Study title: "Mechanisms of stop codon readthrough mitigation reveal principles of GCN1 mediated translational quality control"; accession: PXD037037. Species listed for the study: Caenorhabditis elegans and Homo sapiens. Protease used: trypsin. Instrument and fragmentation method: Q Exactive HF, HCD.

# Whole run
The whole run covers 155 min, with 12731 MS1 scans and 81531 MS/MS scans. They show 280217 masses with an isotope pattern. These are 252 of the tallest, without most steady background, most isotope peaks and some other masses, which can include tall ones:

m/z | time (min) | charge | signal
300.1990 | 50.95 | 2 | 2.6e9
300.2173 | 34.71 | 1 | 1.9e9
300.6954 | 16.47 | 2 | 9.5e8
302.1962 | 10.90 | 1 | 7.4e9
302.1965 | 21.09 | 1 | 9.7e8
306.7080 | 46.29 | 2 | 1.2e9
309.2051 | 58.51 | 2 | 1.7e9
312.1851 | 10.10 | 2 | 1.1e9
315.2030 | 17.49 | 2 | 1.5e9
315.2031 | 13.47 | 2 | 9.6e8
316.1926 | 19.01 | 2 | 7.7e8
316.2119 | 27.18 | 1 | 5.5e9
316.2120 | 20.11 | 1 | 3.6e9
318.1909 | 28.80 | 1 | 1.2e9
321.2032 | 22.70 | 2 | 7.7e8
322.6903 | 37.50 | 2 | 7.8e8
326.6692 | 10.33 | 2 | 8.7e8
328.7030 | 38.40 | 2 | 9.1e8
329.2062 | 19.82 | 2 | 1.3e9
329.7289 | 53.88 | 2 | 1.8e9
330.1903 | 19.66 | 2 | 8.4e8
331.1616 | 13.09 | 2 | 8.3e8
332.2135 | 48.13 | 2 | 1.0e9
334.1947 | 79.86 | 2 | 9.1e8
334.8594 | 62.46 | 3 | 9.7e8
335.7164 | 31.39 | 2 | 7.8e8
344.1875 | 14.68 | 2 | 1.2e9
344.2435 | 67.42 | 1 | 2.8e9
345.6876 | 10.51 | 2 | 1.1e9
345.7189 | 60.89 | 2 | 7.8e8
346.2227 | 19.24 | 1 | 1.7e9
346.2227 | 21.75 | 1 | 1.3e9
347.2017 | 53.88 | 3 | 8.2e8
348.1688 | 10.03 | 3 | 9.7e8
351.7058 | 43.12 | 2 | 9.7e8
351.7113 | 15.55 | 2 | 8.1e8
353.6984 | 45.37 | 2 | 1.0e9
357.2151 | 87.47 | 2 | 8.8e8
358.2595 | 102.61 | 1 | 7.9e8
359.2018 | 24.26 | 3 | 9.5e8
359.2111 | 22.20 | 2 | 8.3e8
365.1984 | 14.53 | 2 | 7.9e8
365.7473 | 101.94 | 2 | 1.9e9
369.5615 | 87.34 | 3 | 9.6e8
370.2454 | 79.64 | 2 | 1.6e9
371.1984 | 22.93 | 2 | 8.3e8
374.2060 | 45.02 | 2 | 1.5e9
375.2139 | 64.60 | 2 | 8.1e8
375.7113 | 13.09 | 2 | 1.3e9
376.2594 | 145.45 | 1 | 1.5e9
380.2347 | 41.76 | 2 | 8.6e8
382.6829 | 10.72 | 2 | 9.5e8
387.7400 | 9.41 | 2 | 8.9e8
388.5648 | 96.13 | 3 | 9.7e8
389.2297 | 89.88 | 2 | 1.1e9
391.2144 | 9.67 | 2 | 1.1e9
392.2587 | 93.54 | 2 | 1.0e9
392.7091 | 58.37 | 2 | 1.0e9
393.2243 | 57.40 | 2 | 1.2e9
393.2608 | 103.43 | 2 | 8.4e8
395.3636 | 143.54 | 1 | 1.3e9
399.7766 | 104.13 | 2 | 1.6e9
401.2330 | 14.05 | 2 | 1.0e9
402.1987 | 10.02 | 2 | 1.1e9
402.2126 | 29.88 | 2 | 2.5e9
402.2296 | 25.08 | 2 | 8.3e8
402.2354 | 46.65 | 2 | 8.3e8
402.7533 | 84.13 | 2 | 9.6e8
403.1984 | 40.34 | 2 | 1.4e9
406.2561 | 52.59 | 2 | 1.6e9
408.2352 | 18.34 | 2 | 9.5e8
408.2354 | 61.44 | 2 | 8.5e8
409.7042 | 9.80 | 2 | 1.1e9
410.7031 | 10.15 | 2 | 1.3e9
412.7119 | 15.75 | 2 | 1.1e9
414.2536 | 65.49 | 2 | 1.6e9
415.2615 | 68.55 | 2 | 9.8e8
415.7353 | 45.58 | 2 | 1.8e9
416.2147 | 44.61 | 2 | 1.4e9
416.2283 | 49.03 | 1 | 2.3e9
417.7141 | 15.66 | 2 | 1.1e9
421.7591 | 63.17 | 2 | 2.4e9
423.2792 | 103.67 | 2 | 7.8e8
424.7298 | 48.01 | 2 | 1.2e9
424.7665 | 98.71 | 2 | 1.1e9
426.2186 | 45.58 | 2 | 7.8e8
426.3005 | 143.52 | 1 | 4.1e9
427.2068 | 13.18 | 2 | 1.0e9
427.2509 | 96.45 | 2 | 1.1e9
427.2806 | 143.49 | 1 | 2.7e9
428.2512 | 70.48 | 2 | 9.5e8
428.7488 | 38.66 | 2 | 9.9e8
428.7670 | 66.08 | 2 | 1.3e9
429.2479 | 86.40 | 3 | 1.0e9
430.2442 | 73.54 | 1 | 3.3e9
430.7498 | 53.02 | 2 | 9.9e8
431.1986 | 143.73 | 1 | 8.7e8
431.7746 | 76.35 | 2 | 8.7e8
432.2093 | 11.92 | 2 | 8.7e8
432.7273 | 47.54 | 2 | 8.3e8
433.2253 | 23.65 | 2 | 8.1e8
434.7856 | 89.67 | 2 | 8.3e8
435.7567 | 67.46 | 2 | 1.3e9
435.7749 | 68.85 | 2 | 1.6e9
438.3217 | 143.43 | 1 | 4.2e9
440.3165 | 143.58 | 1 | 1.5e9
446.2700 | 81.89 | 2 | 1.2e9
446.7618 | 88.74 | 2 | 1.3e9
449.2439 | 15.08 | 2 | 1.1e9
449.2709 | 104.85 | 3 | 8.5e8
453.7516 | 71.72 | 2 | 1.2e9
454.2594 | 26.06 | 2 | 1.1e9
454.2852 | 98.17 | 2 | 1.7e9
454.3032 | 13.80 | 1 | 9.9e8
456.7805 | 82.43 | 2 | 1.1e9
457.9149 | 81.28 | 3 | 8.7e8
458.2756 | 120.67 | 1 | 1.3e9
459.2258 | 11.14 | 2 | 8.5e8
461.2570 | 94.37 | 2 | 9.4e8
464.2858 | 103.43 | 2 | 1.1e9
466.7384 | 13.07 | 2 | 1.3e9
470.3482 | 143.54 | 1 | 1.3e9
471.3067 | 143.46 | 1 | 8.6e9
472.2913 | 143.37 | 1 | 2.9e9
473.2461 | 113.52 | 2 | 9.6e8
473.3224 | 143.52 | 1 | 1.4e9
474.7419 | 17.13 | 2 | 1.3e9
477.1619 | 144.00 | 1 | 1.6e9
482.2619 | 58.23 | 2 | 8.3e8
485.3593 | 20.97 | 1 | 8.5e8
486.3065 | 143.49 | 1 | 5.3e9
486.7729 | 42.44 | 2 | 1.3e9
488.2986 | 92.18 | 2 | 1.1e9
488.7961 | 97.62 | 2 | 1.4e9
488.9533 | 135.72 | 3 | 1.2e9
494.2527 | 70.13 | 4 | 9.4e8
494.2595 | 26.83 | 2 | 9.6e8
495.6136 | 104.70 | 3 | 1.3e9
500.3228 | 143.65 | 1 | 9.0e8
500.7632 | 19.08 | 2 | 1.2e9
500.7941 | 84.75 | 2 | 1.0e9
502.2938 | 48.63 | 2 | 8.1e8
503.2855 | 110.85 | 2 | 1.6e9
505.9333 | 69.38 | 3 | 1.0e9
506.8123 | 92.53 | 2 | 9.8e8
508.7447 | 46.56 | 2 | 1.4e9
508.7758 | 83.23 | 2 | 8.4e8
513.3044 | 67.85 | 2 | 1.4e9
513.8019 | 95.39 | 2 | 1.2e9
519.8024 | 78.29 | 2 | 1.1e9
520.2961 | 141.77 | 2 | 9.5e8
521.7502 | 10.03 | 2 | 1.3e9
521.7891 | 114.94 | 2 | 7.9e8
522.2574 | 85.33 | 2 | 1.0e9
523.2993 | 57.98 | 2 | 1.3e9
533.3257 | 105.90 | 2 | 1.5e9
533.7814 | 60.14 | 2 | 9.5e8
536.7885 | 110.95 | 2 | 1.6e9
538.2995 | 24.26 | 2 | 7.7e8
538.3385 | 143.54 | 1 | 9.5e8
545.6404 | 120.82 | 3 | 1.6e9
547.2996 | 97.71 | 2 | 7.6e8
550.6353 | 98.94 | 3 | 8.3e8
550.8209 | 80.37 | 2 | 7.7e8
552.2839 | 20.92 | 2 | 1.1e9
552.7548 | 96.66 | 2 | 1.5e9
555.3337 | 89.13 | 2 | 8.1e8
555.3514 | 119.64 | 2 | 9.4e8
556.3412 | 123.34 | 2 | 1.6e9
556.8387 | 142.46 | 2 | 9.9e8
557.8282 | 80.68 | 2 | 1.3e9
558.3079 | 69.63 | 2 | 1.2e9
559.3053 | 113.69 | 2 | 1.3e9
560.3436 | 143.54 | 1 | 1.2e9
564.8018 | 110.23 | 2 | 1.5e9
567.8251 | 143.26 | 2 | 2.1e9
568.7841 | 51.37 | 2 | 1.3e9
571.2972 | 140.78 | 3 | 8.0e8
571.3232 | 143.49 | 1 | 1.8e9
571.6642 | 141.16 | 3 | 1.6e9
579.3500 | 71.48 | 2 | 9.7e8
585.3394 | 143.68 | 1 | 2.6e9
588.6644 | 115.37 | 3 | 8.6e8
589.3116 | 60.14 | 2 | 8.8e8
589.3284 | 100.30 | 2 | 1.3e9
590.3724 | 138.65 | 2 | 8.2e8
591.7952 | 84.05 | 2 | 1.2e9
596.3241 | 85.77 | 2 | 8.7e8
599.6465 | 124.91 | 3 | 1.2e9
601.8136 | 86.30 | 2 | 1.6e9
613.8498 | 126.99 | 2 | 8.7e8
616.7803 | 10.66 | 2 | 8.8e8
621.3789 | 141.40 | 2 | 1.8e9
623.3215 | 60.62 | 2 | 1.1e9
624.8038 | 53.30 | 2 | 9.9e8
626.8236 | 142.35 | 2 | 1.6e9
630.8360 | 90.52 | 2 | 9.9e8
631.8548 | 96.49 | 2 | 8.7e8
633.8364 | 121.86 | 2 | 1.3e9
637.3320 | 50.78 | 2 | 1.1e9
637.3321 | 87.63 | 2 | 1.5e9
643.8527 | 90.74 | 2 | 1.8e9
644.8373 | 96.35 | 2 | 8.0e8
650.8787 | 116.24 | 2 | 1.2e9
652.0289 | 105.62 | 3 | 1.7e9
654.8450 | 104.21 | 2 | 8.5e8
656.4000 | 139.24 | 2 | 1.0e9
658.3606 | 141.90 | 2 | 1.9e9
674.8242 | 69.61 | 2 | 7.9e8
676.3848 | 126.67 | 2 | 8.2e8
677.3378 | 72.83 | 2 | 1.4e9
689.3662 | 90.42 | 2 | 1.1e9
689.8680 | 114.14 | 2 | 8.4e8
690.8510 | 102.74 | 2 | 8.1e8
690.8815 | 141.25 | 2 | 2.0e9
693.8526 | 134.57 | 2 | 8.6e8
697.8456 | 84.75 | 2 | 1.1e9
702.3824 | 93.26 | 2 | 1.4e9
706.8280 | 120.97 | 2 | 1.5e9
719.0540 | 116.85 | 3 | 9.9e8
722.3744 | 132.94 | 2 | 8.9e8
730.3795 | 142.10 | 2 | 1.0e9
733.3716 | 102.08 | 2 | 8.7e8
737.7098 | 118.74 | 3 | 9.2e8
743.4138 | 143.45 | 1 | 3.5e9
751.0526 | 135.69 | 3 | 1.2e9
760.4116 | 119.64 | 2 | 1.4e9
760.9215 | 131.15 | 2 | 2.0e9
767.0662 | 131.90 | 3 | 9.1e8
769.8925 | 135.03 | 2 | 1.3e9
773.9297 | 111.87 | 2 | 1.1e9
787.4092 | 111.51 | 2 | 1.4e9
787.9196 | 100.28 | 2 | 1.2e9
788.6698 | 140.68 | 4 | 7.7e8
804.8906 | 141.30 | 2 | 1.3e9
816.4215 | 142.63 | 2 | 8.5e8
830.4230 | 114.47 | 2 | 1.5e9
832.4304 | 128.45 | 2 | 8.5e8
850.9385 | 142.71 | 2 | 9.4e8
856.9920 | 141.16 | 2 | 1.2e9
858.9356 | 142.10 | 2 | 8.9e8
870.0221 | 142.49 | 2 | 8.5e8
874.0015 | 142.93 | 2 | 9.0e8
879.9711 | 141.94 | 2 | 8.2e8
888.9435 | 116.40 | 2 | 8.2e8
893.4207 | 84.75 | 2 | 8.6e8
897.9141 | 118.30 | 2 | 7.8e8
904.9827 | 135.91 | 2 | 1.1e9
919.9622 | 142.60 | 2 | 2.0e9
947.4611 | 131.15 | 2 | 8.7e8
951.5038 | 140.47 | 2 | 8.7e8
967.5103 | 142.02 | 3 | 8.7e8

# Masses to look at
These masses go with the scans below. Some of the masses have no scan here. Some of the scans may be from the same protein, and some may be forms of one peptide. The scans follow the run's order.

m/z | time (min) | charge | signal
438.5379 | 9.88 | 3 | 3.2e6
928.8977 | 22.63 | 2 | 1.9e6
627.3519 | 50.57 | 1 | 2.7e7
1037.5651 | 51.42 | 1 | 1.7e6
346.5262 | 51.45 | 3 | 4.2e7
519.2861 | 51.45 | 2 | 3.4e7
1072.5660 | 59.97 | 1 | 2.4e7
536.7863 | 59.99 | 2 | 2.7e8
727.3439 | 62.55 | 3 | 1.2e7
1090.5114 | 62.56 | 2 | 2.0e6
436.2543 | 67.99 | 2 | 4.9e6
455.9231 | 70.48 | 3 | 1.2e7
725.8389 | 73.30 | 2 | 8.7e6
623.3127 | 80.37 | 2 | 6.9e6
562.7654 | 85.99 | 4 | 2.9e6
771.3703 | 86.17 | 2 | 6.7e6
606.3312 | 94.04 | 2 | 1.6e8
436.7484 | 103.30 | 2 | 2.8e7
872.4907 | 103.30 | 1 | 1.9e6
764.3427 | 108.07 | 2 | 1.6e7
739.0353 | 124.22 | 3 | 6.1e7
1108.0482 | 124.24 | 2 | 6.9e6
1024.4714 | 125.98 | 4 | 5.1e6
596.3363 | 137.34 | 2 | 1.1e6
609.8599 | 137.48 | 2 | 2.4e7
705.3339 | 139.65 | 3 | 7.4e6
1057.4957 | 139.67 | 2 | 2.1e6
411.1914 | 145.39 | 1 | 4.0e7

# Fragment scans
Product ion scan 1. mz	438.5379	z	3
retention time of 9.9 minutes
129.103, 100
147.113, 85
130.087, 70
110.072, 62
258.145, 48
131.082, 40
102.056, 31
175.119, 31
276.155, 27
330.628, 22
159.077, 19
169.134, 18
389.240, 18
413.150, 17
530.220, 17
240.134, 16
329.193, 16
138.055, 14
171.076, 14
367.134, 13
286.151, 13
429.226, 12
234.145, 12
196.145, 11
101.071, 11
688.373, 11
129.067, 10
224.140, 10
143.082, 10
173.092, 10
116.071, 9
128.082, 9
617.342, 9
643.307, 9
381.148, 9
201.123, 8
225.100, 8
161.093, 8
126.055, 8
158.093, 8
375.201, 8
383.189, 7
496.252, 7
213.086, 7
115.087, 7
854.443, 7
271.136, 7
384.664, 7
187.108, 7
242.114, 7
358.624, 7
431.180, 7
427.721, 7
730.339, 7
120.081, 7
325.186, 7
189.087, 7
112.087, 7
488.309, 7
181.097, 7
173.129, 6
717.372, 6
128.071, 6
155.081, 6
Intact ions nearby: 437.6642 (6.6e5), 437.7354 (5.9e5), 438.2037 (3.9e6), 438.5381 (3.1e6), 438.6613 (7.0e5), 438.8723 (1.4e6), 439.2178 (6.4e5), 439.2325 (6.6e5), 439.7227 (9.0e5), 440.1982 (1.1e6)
Candidates:
1. M[Oxidation]SSHHNDVIEK via the M+1 peak: 98%
Ion assignments: 129.103 (y(1)-H2O), 147.113 (y(1)), 130.087 (y(1)-NH3), 110.072 (imm(H)), 258.145 (y(2)-H2O), 102.056 (imm(E)), 276.155 (y(2)), 389.240 (y(3)), 413.150 (b(7)++), 171.076 (b(2)-CH4SO), 367.134 (HND internal), 496.252 (y(8)++), 854.443 (y(7)), 427.721 (y(7)++), 488.309 (y(4)), 717.372 (y(6))

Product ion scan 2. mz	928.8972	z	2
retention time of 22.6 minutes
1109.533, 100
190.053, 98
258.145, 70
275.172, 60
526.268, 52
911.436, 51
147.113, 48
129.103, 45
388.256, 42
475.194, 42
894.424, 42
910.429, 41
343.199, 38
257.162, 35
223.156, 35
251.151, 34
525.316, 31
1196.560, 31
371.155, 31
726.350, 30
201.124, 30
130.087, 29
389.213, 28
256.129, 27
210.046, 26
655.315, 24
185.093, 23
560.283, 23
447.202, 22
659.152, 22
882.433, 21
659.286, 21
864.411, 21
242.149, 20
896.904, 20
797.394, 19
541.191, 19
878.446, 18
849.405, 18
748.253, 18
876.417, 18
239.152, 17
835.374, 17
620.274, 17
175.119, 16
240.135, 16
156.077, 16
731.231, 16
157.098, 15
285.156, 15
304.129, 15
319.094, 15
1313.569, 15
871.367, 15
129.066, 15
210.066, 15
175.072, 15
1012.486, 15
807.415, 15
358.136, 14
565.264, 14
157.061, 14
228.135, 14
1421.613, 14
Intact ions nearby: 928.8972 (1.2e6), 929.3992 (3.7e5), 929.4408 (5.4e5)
Candidates:
1. [Acetyl]-M[Oxidation]ENNNSPTNAAEHNQK: 99%
Ion assignments: 1109.533 (y(10)), 190.053 (b(1)), 258.145 (y(2)-NH3), 275.172 (y(2)), 526.268 (y(4)), 911.436 (y(8)), 147.113 (y(1)), 129.103 (y(1)-H2O), 894.424 (y(8)-NH3), 257.162 (y(2)-H2O), 1196.560 (y(11)), 726.350 (y(6)), 130.087 (y(1)-NH3), 389.213 (y(3)), 655.315 (y(5)), 185.093 (SP internal), 797.394 (y(7)), 748.253 (b(6)), 731.231 (b(6)-NH3), 157.098 (SP-CO internal), 319.094 (b(2)), 1012.486 (y(9)), 358.136 (ENN internal)

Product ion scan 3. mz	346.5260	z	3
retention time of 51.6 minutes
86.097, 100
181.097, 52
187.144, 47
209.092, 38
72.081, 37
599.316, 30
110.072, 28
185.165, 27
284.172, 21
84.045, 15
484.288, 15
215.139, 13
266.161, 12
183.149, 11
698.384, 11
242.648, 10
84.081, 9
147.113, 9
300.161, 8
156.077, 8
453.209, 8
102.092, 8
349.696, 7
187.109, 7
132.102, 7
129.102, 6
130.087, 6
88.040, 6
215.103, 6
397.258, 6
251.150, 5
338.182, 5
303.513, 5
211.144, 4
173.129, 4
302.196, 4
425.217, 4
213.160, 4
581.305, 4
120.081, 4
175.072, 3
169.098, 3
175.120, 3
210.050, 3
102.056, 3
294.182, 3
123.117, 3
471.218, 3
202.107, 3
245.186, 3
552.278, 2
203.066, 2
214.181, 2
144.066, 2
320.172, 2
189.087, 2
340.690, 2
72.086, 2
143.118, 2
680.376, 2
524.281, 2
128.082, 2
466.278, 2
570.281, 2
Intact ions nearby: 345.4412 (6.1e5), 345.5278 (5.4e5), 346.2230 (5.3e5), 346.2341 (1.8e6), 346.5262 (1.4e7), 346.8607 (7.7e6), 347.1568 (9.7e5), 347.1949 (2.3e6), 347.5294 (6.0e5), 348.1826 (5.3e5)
Candidates:
1. EPIVDSLHK: 99%
Ion assignments: 86.097 (imm(L/I)), 209.092 (b(2)-H2O), 72.081 (imm(V)), 599.316 (y(5)), 110.072 (imm(H)), 185.165 (IV-CO internal), 284.172 (y(2)), 84.045 (imm(E-H2O)), 484.288 (y(4)), 266.161 (y(2)-H2O), 183.149 (PI-CO internal), 698.384 (y(6)), 242.648 (y(4)++), 84.081 (imm(K-NH3)), 147.113 (y(1)), 300.161 (y(5)++), 453.209 (DSLH internal), 349.696 (y(6)++), 187.109 (VD-CO internal), 129.102 (y(1)-H2O), 130.087 (y(1)-NH3), 88.040 (imm(D)), 215.103 (VD internal), 397.258 (y(3)), 251.150 (LH internal), 338.182 (SLH internal), 303.513 (y(8)+++), 211.144 (PI internal), 213.160 (IV internal), 581.305 (y(5)-H2O), 175.072 (DS-CO internal), 102.056 (a(1)), 203.066 (DS internal), 320.172 (SLH-H2O internal), 340.690 (y(6)-H2O++), 680.376 (y(6)-H2O), 466.278 (y(4)-H2O)

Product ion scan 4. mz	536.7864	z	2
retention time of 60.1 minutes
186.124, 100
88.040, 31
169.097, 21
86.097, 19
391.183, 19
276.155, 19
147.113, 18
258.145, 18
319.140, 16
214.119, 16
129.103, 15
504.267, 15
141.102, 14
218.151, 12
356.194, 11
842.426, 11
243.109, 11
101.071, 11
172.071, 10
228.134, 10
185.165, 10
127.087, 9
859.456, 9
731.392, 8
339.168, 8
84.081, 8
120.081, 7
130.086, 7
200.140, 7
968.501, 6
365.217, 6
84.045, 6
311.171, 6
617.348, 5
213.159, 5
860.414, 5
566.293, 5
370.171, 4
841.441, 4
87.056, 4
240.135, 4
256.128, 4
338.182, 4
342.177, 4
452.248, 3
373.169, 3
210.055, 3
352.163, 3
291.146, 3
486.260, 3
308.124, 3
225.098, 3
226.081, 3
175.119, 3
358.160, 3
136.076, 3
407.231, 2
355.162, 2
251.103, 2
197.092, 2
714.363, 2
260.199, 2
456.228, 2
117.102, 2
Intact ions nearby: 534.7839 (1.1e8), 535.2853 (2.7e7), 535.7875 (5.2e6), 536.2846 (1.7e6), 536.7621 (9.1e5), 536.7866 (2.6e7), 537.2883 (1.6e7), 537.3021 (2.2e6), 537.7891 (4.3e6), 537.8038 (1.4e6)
Candidates:
1. NVQNIIDEK: 99%
Ion assignments: 186.124 (a(2)), 88.040 (imm(D)), 86.097 (imm(L/I)), 391.183 (y(3)), 276.155 (y(2)), 147.113 (y(1)), 258.145 (y(2)-H2O), 214.119 (b(2)), 129.103 (y(1)-H2O), 504.267 (y(4)), 356.194 (QNI internal), 842.426 (y(7)-NH3), 243.109 (QN internal), 101.071 (imm(Q)), 228.134 (VQ internal), 859.456 (y(7)), 731.392 (y(6)), 84.081 (imm(K-NH3)), 130.086 (y(1)-NH3), 200.140 (VQ-CO internal), 84.045 (imm(E-H2O)), 617.348 (y(5)), 841.441 (y(7)-H2O), 87.056 (a(1)), 342.177 (b(3)), 373.169 (y(3)-H2O), 486.260 (y(4)-H2O), 358.160 (IDE internal), 197.092 (b(2)-NH3), 714.363 (y(6)-NH3)

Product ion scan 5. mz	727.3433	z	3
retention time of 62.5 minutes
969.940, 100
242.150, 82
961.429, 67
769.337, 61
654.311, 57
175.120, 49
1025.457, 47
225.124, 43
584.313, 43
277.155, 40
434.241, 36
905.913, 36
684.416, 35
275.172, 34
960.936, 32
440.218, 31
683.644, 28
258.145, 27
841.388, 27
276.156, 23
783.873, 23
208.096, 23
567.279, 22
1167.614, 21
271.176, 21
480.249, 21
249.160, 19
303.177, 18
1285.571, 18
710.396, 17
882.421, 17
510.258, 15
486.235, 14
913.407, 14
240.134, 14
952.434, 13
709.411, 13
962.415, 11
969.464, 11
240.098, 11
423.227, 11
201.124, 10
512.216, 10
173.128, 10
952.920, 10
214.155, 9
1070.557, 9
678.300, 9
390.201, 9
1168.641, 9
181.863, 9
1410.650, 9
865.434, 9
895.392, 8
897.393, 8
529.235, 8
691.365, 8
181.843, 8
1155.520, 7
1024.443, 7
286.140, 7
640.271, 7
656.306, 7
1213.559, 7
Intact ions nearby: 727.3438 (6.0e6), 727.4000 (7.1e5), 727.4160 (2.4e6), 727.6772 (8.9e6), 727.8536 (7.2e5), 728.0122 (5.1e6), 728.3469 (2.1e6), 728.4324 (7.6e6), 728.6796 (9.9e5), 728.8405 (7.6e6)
Candidates:
1. LQQEDRPSAEGSIDSSGFEK: 99%
Ion assignments: 969.940 (y(18)++), 242.150 (b(2)), 961.429 (y(18)-NH3++), 769.337 (y(7)), 654.311 (y(6)), 1025.457 (y(19)-NH3++), 225.124 (b(2)-NH3), 905.913 (y(17)++), 960.936 (y(18)-H2O++), 258.145 (y(2)-H2O), 841.388 (y(16)++), 276.156 (y(2)), 783.873 (y(15)++), 567.279 (y(5)), 480.249 (y(4)), 882.421 (y(8)), 952.434 (y(9)-NH3), 969.464 (y(9)), 423.227 (y(3)), 201.124 (SI internal), 173.128 (SI-CO internal), 214.155 (a(2)), 1410.650 (y(14)), 897.393 (y(17)-NH3++), 529.235 (QEDR internal), 1155.520 (y(11))

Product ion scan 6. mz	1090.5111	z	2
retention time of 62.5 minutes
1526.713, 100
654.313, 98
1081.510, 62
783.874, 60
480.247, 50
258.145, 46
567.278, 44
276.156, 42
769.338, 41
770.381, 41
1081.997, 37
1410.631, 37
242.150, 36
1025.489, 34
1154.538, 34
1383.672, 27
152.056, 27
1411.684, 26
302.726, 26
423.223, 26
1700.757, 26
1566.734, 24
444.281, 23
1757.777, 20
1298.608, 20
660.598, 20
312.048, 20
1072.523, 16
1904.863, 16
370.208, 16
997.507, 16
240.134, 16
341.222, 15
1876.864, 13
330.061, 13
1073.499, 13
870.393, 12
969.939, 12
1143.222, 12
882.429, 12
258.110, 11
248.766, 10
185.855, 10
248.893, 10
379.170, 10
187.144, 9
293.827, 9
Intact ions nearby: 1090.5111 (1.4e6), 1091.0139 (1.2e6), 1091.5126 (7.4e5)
The same neutral mass as scan 5, in a different charge state and at about the same time. The peaks in common include scan 5's y(4), y(5), y(6), y(7), y(8), y(14), y(15)++ and y(18)++.
Candidates:
1. LQQEDRPSAEGSIDSSGFEK: 99%
Ion assignments: 1526.713 (b(14)), 654.313 (y(6)), 1081.510 (parent-H2O++), 783.874 (y(15)++), 480.247 (y(4)), 258.145 (y(2)-H2O), 567.278 (y(5)), 276.156 (y(2)), 769.338 (y(7)), 770.381 (b(6)), 1081.997 (parent-NH3++), 1410.631 (y(14)), 242.150 (b(2)), 1025.489 (b(9)), 1154.538 (b(10)), 1411.684 (b(13)), 423.223 (y(3)), 1700.757 (b(16)), 1566.734 (y(15)), 1757.777 (b(17)), 1298.608 (b(12)), 1904.863 (b(18)), 370.208 (b(3)), 997.507 (a(9)), 1876.864 (a(18)), 870.393 (b(17)-H2O++), 969.939 (y(18)++), 882.429 (y(8)), 258.110 (QE internal)

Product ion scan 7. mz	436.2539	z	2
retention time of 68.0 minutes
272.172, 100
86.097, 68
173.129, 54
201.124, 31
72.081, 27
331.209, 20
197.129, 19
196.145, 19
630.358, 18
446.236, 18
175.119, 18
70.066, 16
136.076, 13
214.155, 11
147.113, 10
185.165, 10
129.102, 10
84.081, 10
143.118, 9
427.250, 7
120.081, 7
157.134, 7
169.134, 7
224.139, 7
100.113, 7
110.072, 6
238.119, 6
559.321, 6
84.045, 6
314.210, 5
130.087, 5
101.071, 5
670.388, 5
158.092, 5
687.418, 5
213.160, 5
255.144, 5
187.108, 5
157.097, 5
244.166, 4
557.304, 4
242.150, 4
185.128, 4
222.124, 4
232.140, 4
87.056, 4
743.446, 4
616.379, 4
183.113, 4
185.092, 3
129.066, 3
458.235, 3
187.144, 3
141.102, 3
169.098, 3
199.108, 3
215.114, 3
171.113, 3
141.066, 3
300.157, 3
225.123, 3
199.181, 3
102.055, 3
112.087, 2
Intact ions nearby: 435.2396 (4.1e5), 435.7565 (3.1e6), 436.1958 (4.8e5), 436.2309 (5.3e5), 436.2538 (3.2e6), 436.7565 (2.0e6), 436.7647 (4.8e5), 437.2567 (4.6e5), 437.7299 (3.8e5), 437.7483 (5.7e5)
Candidates:
1. QLAIDVGR: 99%
Ion assignments: 86.097 (imm(L/I)), 72.081 (imm(V)), 331.209 (y(3)), 630.358 (y(6)), 446.236 (y(4)), 175.119 (y(1)), 214.155 (a(2)), 427.250 (parent-H2O++), 224.139 (b(2)-H2O), 559.321 (y(5)), 84.045 (imm(Q-NH3)), 101.071 (a(1)), 158.092 (y(1)-NH3), 242.150 (b(2)), 232.140 (y(2)), 743.446 (y(7)), 215.114 (y(2)-NH3), 300.157 (AID internal), 225.123 (b(2)-NH3), 112.087 (imm(R-NH3))

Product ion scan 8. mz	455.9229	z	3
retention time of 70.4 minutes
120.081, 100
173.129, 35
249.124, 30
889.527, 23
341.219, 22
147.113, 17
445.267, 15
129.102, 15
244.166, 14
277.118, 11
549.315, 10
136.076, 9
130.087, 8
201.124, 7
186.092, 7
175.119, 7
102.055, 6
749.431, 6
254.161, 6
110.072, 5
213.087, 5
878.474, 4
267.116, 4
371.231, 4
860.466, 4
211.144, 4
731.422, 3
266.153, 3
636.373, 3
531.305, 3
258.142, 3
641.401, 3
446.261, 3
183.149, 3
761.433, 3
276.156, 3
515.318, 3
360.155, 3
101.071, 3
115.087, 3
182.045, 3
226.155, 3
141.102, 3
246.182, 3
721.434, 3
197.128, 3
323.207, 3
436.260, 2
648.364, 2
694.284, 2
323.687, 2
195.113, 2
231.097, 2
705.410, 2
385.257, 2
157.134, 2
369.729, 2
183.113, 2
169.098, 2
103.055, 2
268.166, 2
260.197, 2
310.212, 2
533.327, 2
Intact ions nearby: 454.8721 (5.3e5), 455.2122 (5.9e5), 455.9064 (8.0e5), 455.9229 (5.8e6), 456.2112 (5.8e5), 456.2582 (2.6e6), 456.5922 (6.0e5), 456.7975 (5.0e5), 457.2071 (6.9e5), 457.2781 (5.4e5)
Candidates:
1. FETVPRPPTPPK: 99%
Ion assignments: 120.081 (imm(F)), 173.129 (TV-CO internal), 249.124 (a(2)), 889.527 (y(8)), 341.219 (y(3)), 147.113 (y(1)), 445.267 (y(8)++), 129.102 (y(1)-H2O), 244.166 (y(2)), 277.118 (b(2)), 549.315 (PRPPT internal), 130.087 (y(1)-NH3), 201.124 (TV internal), 102.055 (imm(E)), 254.161 (PR internal), 213.087 (ET-H2O internal), 636.373 (y(6)), 360.155 (b(3)-H2O), 226.155 (y(2)-H2O), 197.128 (VP internal), 323.207 (y(3)-H2O), 436.260 (y(8)-H2O++), 195.113 (PP internal), 231.097 (ET internal), 183.113 (TV-H2O internal)

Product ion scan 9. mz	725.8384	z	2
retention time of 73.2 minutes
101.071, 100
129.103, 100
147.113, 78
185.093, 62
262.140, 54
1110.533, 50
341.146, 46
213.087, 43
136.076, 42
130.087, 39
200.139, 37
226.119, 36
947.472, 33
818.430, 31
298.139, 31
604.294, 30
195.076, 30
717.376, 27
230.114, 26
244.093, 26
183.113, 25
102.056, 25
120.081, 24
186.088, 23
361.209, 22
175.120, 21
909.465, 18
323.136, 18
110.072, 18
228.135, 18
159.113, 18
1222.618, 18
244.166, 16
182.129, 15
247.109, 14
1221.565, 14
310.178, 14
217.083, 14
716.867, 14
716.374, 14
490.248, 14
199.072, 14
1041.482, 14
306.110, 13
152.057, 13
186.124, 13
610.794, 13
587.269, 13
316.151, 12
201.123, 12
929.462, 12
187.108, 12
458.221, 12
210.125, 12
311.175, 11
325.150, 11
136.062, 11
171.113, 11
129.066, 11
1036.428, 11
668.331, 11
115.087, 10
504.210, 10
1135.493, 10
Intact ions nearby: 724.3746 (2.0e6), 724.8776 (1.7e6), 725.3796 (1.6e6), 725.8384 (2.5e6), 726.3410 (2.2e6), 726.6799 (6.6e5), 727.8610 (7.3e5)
Candidates:
1. DPQYETLNEVDK: 99%
Ion assignments: 101.071 (imm(Q)), 129.103 (y(1)-H2O), 147.113 (y(1)), 185.093 (a(2)), 262.140 (y(2)), 1110.533 (y(9)), 341.146 (b(3)), 213.087 (b(2)), 136.076 (imm(Y)), 130.087 (y(1)-NH3), 200.139 (LN-CO internal), 226.119 (PQ internal), 947.472 (y(8)), 818.430 (y(7)), 604.294 (y(5)), 195.076 (b(2)-H2O), 717.376 (y(6)), 244.093 (NE internal), 102.056 (imm(E)), 361.209 (y(3)), 323.136 (b(3)-H2O), 228.135 (LN internal), 1221.565 (y(10)-NH3), 490.248 (y(4)), 610.794 (y(10)-H2O++), 587.269 (y(5)-NH3), 929.462 (y(8)-H2O), 668.331 (y(11)++), 504.210 (b(4))

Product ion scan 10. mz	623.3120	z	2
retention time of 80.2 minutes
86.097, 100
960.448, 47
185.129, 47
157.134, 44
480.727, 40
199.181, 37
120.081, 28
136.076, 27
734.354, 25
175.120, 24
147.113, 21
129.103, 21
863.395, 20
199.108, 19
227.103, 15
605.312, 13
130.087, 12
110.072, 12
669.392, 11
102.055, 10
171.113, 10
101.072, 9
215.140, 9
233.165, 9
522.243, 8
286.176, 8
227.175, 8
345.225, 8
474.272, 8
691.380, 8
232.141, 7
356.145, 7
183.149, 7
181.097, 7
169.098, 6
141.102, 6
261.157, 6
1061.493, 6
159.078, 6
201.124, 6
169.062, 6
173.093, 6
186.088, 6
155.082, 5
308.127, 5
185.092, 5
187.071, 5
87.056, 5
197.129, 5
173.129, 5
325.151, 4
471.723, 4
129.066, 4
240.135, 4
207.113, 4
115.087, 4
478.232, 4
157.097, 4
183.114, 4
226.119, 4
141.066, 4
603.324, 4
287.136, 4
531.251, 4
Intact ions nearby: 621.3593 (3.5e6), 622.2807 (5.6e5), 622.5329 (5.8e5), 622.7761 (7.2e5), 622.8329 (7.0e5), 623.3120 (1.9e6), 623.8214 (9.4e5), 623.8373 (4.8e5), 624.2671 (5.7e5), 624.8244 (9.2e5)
Candidates:
1. ALTPEEMEAVR: 99%
Ion assignments: 86.097 (imm(L/I)), 960.448 (y(8)), 185.129 (b(2)), 157.134 (a(2)), 480.727 (y(8)++), 734.354 (y(6)), 175.120 (y(1)), 863.395 (y(7)), 199.108 (TP internal), 227.103 (PE internal), 605.312 (y(5)), 102.055 (imm(E)), 171.113 (AV internal), 215.140 (LT internal), 522.243 (y(9)-H2O++), 286.176 (b(3)), 345.225 (y(3)), 474.272 (y(4)), 356.145 (PEE internal), 181.097 (TP-H2O internal), 1061.493 (y(9)), 197.129 (LT-H2O internal), 471.723 (y(8)-H2O++), 531.251 (y(9)++)

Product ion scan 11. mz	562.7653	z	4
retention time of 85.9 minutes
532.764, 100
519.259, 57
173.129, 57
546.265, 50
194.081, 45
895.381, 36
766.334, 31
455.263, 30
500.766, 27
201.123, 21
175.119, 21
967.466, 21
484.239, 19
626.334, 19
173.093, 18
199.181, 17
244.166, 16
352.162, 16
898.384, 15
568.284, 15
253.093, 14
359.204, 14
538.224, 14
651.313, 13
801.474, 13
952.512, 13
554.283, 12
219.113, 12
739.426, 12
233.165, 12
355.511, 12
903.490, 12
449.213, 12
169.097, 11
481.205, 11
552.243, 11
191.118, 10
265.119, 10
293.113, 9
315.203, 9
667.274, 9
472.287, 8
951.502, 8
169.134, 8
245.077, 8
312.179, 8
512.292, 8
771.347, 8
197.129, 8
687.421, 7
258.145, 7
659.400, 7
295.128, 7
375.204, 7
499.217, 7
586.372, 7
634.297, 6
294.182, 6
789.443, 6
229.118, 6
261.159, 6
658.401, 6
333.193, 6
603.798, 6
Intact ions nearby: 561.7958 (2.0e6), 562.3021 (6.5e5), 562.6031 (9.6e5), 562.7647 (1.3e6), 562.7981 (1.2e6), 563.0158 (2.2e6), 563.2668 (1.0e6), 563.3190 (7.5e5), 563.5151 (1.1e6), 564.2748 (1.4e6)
Candidates:
1. VDHEGLDEFAAPPVHDPM[Oxidation]QK: 99%
Ion assignments: 532.764 (y(9)++), 519.259 (y(4)), 546.265 (PPVHD internal), 895.381 (b(8)), 766.334 (b(7)), 455.263 (y(4)-CH4SO), 500.766 (y(9)-CH4SO++), 967.466 (y(8)), 484.239 (y(8)++), 352.162 (b(3)), 568.284 (y(10)++), 538.224 (b(5)), 651.313 (b(6)), 355.511 (y(9)+++), 449.213 (PVHD internal), 481.205 (b(4)), 771.347 (y(6)), 258.145 (y(2)-NH3), 634.297 (y(5)), 294.182 (PPV internal), 603.798 (y(11)++)

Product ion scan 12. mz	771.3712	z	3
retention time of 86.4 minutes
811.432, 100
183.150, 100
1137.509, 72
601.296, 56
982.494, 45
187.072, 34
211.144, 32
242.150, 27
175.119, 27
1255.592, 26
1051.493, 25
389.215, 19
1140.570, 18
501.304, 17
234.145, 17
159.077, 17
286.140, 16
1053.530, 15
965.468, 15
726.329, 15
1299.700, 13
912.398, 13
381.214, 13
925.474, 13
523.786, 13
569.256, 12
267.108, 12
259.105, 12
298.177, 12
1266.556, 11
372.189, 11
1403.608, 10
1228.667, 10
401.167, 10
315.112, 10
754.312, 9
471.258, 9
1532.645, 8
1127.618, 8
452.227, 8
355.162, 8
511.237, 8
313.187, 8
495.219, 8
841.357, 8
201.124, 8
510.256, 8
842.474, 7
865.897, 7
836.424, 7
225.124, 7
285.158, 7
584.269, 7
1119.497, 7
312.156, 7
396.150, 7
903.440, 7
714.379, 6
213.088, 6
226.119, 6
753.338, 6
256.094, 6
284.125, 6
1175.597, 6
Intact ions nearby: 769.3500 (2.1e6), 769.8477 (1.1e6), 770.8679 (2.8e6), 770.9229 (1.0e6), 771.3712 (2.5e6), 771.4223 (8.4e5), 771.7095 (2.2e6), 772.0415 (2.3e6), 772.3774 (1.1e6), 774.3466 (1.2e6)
Candidates:
1. PISNGIVVEHEPQADSEEFSK: 99%
Ion assignments: 183.150 (a(2)), 1137.509 (y(10)), 211.144 (b(2)), 1051.493 (y(19)++), 234.145 (y(2)), 726.329 (y(6)), 912.398 (y(8)), 381.214 (y(3)), 523.786 (b(10)++), 569.256 (y(10)++), 259.105 (SNG internal), 298.177 (b(3)), 1266.556 (y(11)), 372.189 (ISNG internal), 1403.608 (y(12)), 1532.645 (y(13)), 355.162 (EPQ internal), 495.219 (VEHE internal), 841.357 (y(7)), 510.256 (y(4)), 865.897 (y(15)++), 285.158 (NGI internal), 1119.497 (y(10)-H2O), 396.150 (EHE internal), 1175.597 (b(11))

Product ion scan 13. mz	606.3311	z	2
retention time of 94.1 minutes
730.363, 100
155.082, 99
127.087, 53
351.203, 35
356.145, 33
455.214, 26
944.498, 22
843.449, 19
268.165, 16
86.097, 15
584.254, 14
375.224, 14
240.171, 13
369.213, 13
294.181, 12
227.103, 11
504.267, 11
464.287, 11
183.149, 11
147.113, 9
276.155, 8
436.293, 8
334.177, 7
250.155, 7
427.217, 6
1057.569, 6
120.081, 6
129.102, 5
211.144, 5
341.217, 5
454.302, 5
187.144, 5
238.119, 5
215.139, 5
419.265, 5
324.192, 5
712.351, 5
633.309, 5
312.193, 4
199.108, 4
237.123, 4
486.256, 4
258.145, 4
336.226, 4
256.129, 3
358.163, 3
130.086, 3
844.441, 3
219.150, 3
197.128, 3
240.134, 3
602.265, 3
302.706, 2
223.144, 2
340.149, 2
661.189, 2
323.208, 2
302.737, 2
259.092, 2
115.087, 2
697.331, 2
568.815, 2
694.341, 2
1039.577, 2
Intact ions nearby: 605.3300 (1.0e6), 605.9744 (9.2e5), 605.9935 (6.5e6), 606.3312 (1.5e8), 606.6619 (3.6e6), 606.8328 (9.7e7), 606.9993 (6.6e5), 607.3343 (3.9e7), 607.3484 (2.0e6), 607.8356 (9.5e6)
Candidates:
1. GPLTIPEEVEK: 99%
Ion assignments: 730.363 (y(6)), 155.082 (b(2)), 127.087 (a(2)), 351.203 (b(4)-H2O), 356.145 (PEE internal), 455.214 (PEEV internal), 944.498 (y(8)), 843.449 (y(7)), 268.165 (b(3)), 86.097 (imm(L/I)), 584.254 (PEEVE internal), 375.224 (y(3)), 240.171 (a(3)), 369.213 (b(4)), 294.181 (PLT-H2O internal), 227.103 (PE internal), 504.267 (y(4)), 464.287 (b(5)-H2O), 183.149 (PL-CO internal), 147.113 (y(1)), 276.155 (y(2)), 250.155 (b(3)-H2O), 1057.569 (y(9)), 129.102 (y(1)-H2O), 211.144 (PL internal), 341.217 (a(4)), 187.144 (LT-CO internal), 215.139 (LT internal), 712.351 (y(6)-H2O), 633.309 (y(5)), 312.193 (PLT internal), 199.108 (PE-CO internal), 486.256 (y(4)-H2O), 258.145 (y(2)-H2O), 358.163 (EEV internal), 130.086 (y(1)-NH3), 197.128 (LT-H2O internal), 340.149 (EEV-H2O internal), 259.092 (EE internal), 568.815 (y(10)-H2O++), 1039.577 (y(9)-H2O)

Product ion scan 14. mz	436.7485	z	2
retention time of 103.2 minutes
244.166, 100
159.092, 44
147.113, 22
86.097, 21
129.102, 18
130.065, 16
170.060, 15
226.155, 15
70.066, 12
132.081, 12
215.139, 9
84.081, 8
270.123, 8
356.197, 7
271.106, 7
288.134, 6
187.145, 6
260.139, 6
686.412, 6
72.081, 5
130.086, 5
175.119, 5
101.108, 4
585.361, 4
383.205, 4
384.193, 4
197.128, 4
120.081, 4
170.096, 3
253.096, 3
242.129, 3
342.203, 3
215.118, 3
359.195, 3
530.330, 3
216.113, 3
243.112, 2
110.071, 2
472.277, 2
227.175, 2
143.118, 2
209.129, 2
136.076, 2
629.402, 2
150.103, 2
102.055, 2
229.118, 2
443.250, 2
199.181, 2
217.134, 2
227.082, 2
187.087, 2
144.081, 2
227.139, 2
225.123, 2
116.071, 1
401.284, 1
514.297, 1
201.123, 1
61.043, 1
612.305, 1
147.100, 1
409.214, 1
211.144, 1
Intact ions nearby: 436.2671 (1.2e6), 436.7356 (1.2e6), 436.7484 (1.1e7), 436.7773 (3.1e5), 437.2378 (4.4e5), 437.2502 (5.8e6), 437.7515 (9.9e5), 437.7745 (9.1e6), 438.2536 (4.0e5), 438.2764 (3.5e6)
Candidates:
1. TIWIDPK: 98%
Ion assignments: 244.166 (y(2)), 159.092 (imm(W)), 147.113 (y(1)), 86.097 (imm(L/I)), 129.102 (y(1)-H2O), 226.155 (y(2)-H2O), 70.066 (imm(P)), 215.139 (b(2)), 84.081 (imm(K-NH3)), 187.145 (a(2)), 130.086 (y(1)-NH3), 101.108 (imm(K)), 383.205 (b(3)-H2O), 197.128 (b(2)-H2O), 359.195 (y(3)), 472.277 (y(4)), 229.118 (ID internal), 227.139 (y(2)-NH3), 514.297 (b(4)), 201.123 (ID-CO internal)

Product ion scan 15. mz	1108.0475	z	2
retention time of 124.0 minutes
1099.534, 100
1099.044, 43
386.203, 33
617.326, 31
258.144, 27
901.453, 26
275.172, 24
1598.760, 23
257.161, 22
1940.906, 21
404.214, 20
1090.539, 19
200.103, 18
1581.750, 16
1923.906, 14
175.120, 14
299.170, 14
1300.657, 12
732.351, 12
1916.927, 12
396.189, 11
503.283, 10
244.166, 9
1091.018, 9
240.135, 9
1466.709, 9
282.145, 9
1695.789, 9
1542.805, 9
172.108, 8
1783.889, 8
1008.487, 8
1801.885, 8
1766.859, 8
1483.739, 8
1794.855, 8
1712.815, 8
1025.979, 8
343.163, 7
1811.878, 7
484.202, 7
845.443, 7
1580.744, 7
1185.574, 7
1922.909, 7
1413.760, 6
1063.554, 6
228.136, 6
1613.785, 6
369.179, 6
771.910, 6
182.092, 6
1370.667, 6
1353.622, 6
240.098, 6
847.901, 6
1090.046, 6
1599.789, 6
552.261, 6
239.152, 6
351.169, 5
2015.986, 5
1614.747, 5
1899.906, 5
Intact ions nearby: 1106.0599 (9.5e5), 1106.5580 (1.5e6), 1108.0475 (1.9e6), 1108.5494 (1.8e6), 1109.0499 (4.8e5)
Candidates:
1. QAVDSGDEIGRELLDNVEQK: 99%
Ion assignments: 1099.534 (parent-NH3++), 1099.044 (parent-H2O++), 386.203 (y(3)-H2O), 617.326 (y(5)), 258.144 (y(2)-NH3), 901.453 (y(16)++), 275.172 (y(2)), 1598.760 (b(15)), 257.161 (y(2)-H2O), 1940.906 (b(18)), 404.214 (y(3)), 200.103 (b(2)), 1581.750 (b(15)-NH3), 1923.906 (b(18)-NH3), 299.170 (b(3)), 732.351 (y(6)), 1916.927 (y(17)), 396.189 (b(4)-H2O), 503.283 (y(4)), 1466.709 (b(14)-NH3), 282.145 (b(3)-NH3), 1695.789 (b(16)-NH3), 1542.805 (y(13)), 172.108 (a(2)), 1783.889 (y(16)-H2O), 1008.487 (y(18)++), 1801.885 (y(16)), 1483.739 (b(14)), 1794.855 (b(17)-NH3), 1712.815 (b(16)), 1025.979 (b(19)-H2O++), 343.163 (LDN internal), 1811.878 (b(17)), 484.202 (b(5)-NH3), 845.443 (y(7)), 1580.744 (b(15)-H2O), 1922.909 (b(18)-H2O), 1413.760 (y(12)), 771.910 (y(13)++), 182.092 (b(2)-H2O), 1370.667 (b(13)), 1353.622 (b(13)-NH3), 847.901 (b(16)-H2O++), 2015.986 (y(18)), 1899.906 (y(17)-NH3)

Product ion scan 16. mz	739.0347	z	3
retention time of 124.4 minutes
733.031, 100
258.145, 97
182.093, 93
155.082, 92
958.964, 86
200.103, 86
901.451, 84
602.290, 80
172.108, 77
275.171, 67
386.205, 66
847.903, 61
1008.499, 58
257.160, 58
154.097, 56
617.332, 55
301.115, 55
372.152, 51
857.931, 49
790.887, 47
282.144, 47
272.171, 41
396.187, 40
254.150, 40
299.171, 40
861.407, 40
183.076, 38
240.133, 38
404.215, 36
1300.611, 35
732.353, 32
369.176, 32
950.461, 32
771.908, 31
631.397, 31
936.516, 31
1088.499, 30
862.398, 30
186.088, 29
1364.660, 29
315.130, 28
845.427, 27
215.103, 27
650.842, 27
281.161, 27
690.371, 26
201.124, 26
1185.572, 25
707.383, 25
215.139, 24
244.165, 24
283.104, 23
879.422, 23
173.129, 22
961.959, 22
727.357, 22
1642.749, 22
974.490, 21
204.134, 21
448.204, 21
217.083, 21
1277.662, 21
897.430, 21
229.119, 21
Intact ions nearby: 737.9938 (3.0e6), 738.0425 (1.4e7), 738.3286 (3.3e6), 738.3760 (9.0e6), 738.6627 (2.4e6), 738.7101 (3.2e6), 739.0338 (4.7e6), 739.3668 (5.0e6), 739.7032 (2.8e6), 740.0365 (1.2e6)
Same neutral mass as scan 15, at another charge and at about the same time. Recurring here: scan 15's y(2), y(3), y(5), y(6), y(7), y(13)++, y(16)++ and y(18)++.
Candidates:
1. QAVDSGDEIGRELLDNVEQK: 99%
Ion assignments: 733.031 (parent-H2O+++), 258.145 (y(2)-NH3), 182.093 (b(2)-H2O), 958.964 (y(17)++), 200.103 (b(2)), 901.451 (y(16)++), 172.108 (a(2)), 275.171 (y(2)), 386.205 (y(3)-H2O), 847.903 (b(16)-H2O++), 1008.499 (y(18)++), 257.160 (y(2)-H2O), 617.332 (y(5)), 857.931 (y(15)++), 790.887 (b(15)-H2O++), 282.144 (b(3)-NH3), 396.187 (b(4)-H2O), 299.171 (b(3)), 183.076 (b(2)-NH3), 404.215 (y(3)), 732.353 (y(6)), 950.461 (y(17)-NH3++), 771.908 (y(13)++), 845.427 (y(7)), 215.103 (VD internal), 650.842 (y(11)++), 281.161 (b(3)-H2O), 201.124 (LD-CO internal), 707.383 (y(12)++), 961.959 (b(18)-H2O++), 897.430 (b(17)-H2O++), 229.119 (LD internal)

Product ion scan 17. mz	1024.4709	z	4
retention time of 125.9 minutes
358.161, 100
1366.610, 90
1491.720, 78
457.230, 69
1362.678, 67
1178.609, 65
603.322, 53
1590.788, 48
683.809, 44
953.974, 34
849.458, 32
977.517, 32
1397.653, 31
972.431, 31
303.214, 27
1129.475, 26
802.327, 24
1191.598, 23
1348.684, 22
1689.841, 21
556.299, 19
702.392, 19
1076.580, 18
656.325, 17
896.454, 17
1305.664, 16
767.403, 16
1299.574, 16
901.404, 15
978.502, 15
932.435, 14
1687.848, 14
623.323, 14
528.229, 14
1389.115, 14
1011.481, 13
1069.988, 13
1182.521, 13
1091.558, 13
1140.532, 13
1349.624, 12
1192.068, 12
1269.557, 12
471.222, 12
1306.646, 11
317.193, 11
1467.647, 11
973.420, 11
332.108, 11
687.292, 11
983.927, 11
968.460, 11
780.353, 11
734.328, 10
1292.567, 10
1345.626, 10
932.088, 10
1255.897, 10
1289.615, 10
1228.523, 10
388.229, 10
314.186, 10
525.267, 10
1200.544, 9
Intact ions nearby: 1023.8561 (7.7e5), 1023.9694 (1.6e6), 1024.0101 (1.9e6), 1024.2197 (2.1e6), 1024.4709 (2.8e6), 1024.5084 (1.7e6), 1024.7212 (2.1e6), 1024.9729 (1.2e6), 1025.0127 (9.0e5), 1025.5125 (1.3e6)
Candidates:
1. EPTPPFETDDVAPLSDDKPQFGNQTPEEDETTFDRK via the M+2 peak: 90%
Ion assignments: 1366.610 (y(11)), 1491.720 (b(14)-H2O), 683.809 (y(11)++), 1397.653 (y(24)++), 303.214 (y(2)), 1129.475 (b(10)), 656.325 (PLSDDK internal), 896.454 (y(7)), 767.403 (y(6)), 1299.574 (b(12)), 528.229 (PLSDD internal), 1389.115 (y(24)-NH3++), 1011.481 (y(8)), 1069.988 (y(18)++), 1182.521 (y(20)-H2O++), 1140.532 (y(9)), 1269.557 (y(10)), 471.222 (PPFE internal), 1467.647 (y(12)), 332.108 (TDD internal), 780.353 (b(7)-H2O), 734.328 (y(12)++), 1292.567 (y(22)++), 932.088 (y(24)+++), 1255.897 (y(33)+++), 1228.523 (b(11)), 1200.544 (a(11))

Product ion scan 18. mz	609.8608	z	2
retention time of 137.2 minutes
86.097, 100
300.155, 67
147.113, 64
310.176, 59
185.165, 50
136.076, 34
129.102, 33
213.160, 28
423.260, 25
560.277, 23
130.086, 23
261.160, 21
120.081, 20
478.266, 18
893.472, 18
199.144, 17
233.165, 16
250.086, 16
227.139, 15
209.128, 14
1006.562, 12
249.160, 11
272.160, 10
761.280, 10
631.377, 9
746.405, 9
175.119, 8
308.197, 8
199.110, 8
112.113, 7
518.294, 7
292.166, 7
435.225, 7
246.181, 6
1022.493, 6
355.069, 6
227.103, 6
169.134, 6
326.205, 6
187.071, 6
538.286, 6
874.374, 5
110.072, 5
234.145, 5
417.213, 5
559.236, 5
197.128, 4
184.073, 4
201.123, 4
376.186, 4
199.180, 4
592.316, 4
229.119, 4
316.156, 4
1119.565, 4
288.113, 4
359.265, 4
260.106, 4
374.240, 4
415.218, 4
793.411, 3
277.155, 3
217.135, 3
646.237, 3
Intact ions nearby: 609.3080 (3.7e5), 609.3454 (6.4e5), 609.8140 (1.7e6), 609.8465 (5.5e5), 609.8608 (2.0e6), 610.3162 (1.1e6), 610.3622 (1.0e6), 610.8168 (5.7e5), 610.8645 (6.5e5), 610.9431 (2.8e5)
Candidates:
1. VILFDLGSGAVK: 99%
Ion assignments: 86.097 (imm(L/I)), 147.113 (y(1)), 185.165 (a(2)), 129.102 (y(1)-H2O), 213.160 (b(2)), 130.086 (y(1)-NH3), 120.081 (imm(F)), 893.472 (y(9)), 1006.562 (y(10)), 631.377 (y(7)), 746.405 (y(8)), 518.294 (y(6)), 246.181 (y(2)), 376.186 (LFD internal), 374.240 (y(4))

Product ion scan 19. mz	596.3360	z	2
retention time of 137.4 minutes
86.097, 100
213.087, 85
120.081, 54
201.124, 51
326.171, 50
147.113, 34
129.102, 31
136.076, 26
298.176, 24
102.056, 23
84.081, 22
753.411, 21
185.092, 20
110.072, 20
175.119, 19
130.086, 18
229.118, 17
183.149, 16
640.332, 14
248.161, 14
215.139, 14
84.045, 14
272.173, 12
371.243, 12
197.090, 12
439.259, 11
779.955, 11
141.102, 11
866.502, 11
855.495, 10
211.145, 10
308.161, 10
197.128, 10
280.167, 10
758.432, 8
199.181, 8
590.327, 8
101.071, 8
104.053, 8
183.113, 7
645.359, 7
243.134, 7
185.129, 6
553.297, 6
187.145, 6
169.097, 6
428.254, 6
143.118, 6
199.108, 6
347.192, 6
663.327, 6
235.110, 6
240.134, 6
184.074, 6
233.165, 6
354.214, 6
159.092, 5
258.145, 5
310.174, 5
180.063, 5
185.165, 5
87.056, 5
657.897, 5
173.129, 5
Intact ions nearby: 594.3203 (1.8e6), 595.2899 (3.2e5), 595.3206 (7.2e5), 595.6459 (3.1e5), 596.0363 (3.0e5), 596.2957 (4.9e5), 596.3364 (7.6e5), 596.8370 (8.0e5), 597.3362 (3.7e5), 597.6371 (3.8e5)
Candidates: no peptide assigned

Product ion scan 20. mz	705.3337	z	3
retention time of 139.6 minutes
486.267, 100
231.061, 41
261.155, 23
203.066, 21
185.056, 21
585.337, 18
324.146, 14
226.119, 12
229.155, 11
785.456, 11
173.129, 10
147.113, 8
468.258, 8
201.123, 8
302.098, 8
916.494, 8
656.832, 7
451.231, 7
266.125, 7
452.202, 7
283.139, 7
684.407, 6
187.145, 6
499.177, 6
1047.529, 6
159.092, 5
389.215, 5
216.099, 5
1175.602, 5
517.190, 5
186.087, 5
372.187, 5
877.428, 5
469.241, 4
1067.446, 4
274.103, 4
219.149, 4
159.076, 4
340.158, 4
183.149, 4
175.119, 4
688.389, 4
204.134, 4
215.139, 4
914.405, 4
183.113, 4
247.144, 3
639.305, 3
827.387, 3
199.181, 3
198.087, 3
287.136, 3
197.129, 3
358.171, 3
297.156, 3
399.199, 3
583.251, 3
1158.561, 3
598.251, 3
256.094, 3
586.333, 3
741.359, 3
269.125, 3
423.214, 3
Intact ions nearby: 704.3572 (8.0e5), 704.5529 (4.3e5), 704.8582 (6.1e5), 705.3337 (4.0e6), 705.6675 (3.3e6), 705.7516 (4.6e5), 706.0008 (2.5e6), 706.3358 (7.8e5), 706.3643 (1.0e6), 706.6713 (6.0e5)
Candidates:
1. DDANTVWHQMMTVVPQGGK: 99%
Ion assignments: 486.267 (y(5)), 231.061 (b(2)), 261.155 (y(3)), 203.066 (a(2)), 585.337 (y(6)), 324.146 (WH internal), 226.119 (PQ internal), 785.456 (y(8)), 173.129 (TV-CO internal), 147.113 (y(1)), 201.123 (TV internal), 302.098 (b(3)), 916.494 (y(9)), 656.832 (y(12)++), 266.125 (HQ internal), 452.202 (WHQ internal), 283.139 (PQG internal), 684.407 (y(7)), 499.177 (b(5)-H2O), 1047.529 (y(10)), 159.092 (imm(W)), 389.215 (y(4)), 216.099 (NT internal), 1175.602 (y(11)), 517.190 (b(5)), 186.087 (AN internal), 372.187 (y(4)-NH3), 469.241 (y(5)-NH3), 1067.446 (b(9)), 274.103 (a(3)), 204.134 (y(2)), 183.113 (TV-H2O internal), 198.087 (NT-H2O internal), 287.136 (ANT internal), 197.129 (VP internal), 1158.561 (y(11)-NH3), 598.251 (b(6)-H2O), 741.359 (y(13)-NH3++), 269.125 (ANT-H2O internal), 423.214 (VWH internal)

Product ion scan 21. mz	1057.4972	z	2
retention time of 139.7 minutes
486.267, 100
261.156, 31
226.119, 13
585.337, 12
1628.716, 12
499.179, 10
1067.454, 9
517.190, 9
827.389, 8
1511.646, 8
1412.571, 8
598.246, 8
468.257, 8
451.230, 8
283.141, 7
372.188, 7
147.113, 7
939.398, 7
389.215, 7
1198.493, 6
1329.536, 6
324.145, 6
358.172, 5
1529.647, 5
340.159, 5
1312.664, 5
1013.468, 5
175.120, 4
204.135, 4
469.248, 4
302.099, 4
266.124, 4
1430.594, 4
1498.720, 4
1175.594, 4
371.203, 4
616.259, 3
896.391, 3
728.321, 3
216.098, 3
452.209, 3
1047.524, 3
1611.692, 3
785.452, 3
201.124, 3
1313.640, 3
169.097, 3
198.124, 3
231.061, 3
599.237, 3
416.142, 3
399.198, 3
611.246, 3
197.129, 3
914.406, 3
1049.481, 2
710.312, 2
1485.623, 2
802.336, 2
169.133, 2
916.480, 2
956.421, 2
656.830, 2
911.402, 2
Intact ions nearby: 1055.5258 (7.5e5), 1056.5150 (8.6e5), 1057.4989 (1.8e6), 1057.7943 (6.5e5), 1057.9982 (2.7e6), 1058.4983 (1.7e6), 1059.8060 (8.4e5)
Same neutral mass as scan 20, at another charge and at about the same time. Shared peaks include scan 20's y(3), y(4), y(5), y(6), y(8), y(10), y(11) and y(12)++.
Candidates:
1. DDANTVWHQMMTVVPQGGK: 99%
Ion assignments: 486.267 (y(5)), 261.156 (y(3)), 226.119 (PQ internal), 585.337 (y(6)), 1628.716 (b(14)), 499.179 (b(5)-H2O), 1067.454 (b(9)), 517.190 (b(5)), 1511.646 (b(13)-H2O), 1412.571 (b(12)-H2O), 598.246 (b(6)-H2O), 283.141 (PQG internal), 372.188 (y(4)-NH3), 147.113 (y(1)), 939.398 (b(8)), 389.215 (y(4)), 1198.493 (b(10)), 1329.536 (b(11)), 324.145 (WH internal), 1529.647 (b(13)), 340.159 (PQGG internal), 1312.664 (y(12)), 204.135 (y(2)), 302.099 (b(3)), 266.124 (HQ internal), 1430.594 (b(12)), 1498.720 (y(13)), 1175.594 (y(11)), 371.203 (y(4)-H2O), 616.259 (b(6)), 216.098 (NT internal), 1047.524 (y(10)), 1611.692 (b(14)-NH3), 785.452 (y(8)), 201.124 (TV internal), 198.124 (PQ-CO internal), 231.061 (b(2)), 599.237 (b(6)-NH3), 416.142 (b(4)), 197.129 (VP internal), 802.336 (b(7)), 169.133 (VP-CO internal), 656.830 (y(12)++), 911.402 (a(8))

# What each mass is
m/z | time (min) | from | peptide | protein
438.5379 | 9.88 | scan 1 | M[Oxidation]SSHHNDVIEK via the M+1 peak | ret-1
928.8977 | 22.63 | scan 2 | [Acetyl]-M[Oxidation]ENNNSPTNAAEHNQK | pnp-1
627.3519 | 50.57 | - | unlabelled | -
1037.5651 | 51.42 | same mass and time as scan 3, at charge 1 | EPIVDSLHK | ret-1
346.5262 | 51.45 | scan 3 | EPIVDSLHK | ret-1
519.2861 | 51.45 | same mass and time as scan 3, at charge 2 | EPIVDSLHK | ret-1
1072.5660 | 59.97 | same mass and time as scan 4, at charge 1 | NVQNIIDEK | ret-1
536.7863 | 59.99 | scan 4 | NVQNIIDEK | ret-1
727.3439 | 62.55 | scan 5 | LQQEDRPSAEGSIDSSGFEK | ret-1
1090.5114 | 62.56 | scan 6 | LQQEDRPSAEGSIDSSGFEK | ret-1
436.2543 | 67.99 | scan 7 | QLAIDVGR | pnp-1
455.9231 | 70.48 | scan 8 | FETVPRPPTPPK | ret-1
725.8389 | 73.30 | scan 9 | DPQYETLNEVDK | Uncharacterized protein (O01553)
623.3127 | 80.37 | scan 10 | ALTPEEMEAVR | odr-4
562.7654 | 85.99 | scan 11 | VDHEGLDEFAAPPVHDPM[Oxidation]QK | ret-1
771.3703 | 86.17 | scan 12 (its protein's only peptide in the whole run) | PISNGIVVEHEPQADSEEFSK | uso-1 (rests on one peptide)
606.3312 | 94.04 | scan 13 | GPLTIPEEVEK | ret-1
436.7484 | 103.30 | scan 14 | TIWIDPK | ret-1
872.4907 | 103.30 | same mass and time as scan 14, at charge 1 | TIWIDPK | ret-1
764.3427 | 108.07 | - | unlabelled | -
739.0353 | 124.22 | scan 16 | QAVDSGDEIGRELLDNVEQK | ret-1
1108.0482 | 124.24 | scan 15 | QAVDSGDEIGRELLDNVEQK | ret-1
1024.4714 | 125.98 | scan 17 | EPTPPFETDDVAPLSDDKPQFGNQTPEEDETTFDRK via the M+2 peak | ret-1
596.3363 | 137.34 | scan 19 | unlabelled | -
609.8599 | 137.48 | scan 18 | VILFDLGSGAVK | gsy-1
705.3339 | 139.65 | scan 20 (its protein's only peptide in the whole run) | DDANTVWHQMMTVVPQGGK | col-129 (rests on one peptide)
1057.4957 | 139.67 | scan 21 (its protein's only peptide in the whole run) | DDANTVWHQMMTVVPQGGK | col-129 (rests on one peptide)
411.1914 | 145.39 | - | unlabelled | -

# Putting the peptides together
- Scans 1, 3, 4, 5, 6, 8, 11, 13, 14, 15, 16 and 17: 10 peptides of Reticulon-like protein (ret-1, G5EDI2). These scans cover residues 26-32, 2728-2767, 2806-2816, 2854-2873, 2879-2887, 2951-2997, 3045-3056 and 3278-3286 of its 3303 residues.
- Scans 2 and 7: 2 peptides of Purine nucleoside phosphorylase (pnp-1, U4PSA1). These scans cover residues 18-33 and 208-215 of its 318 residues.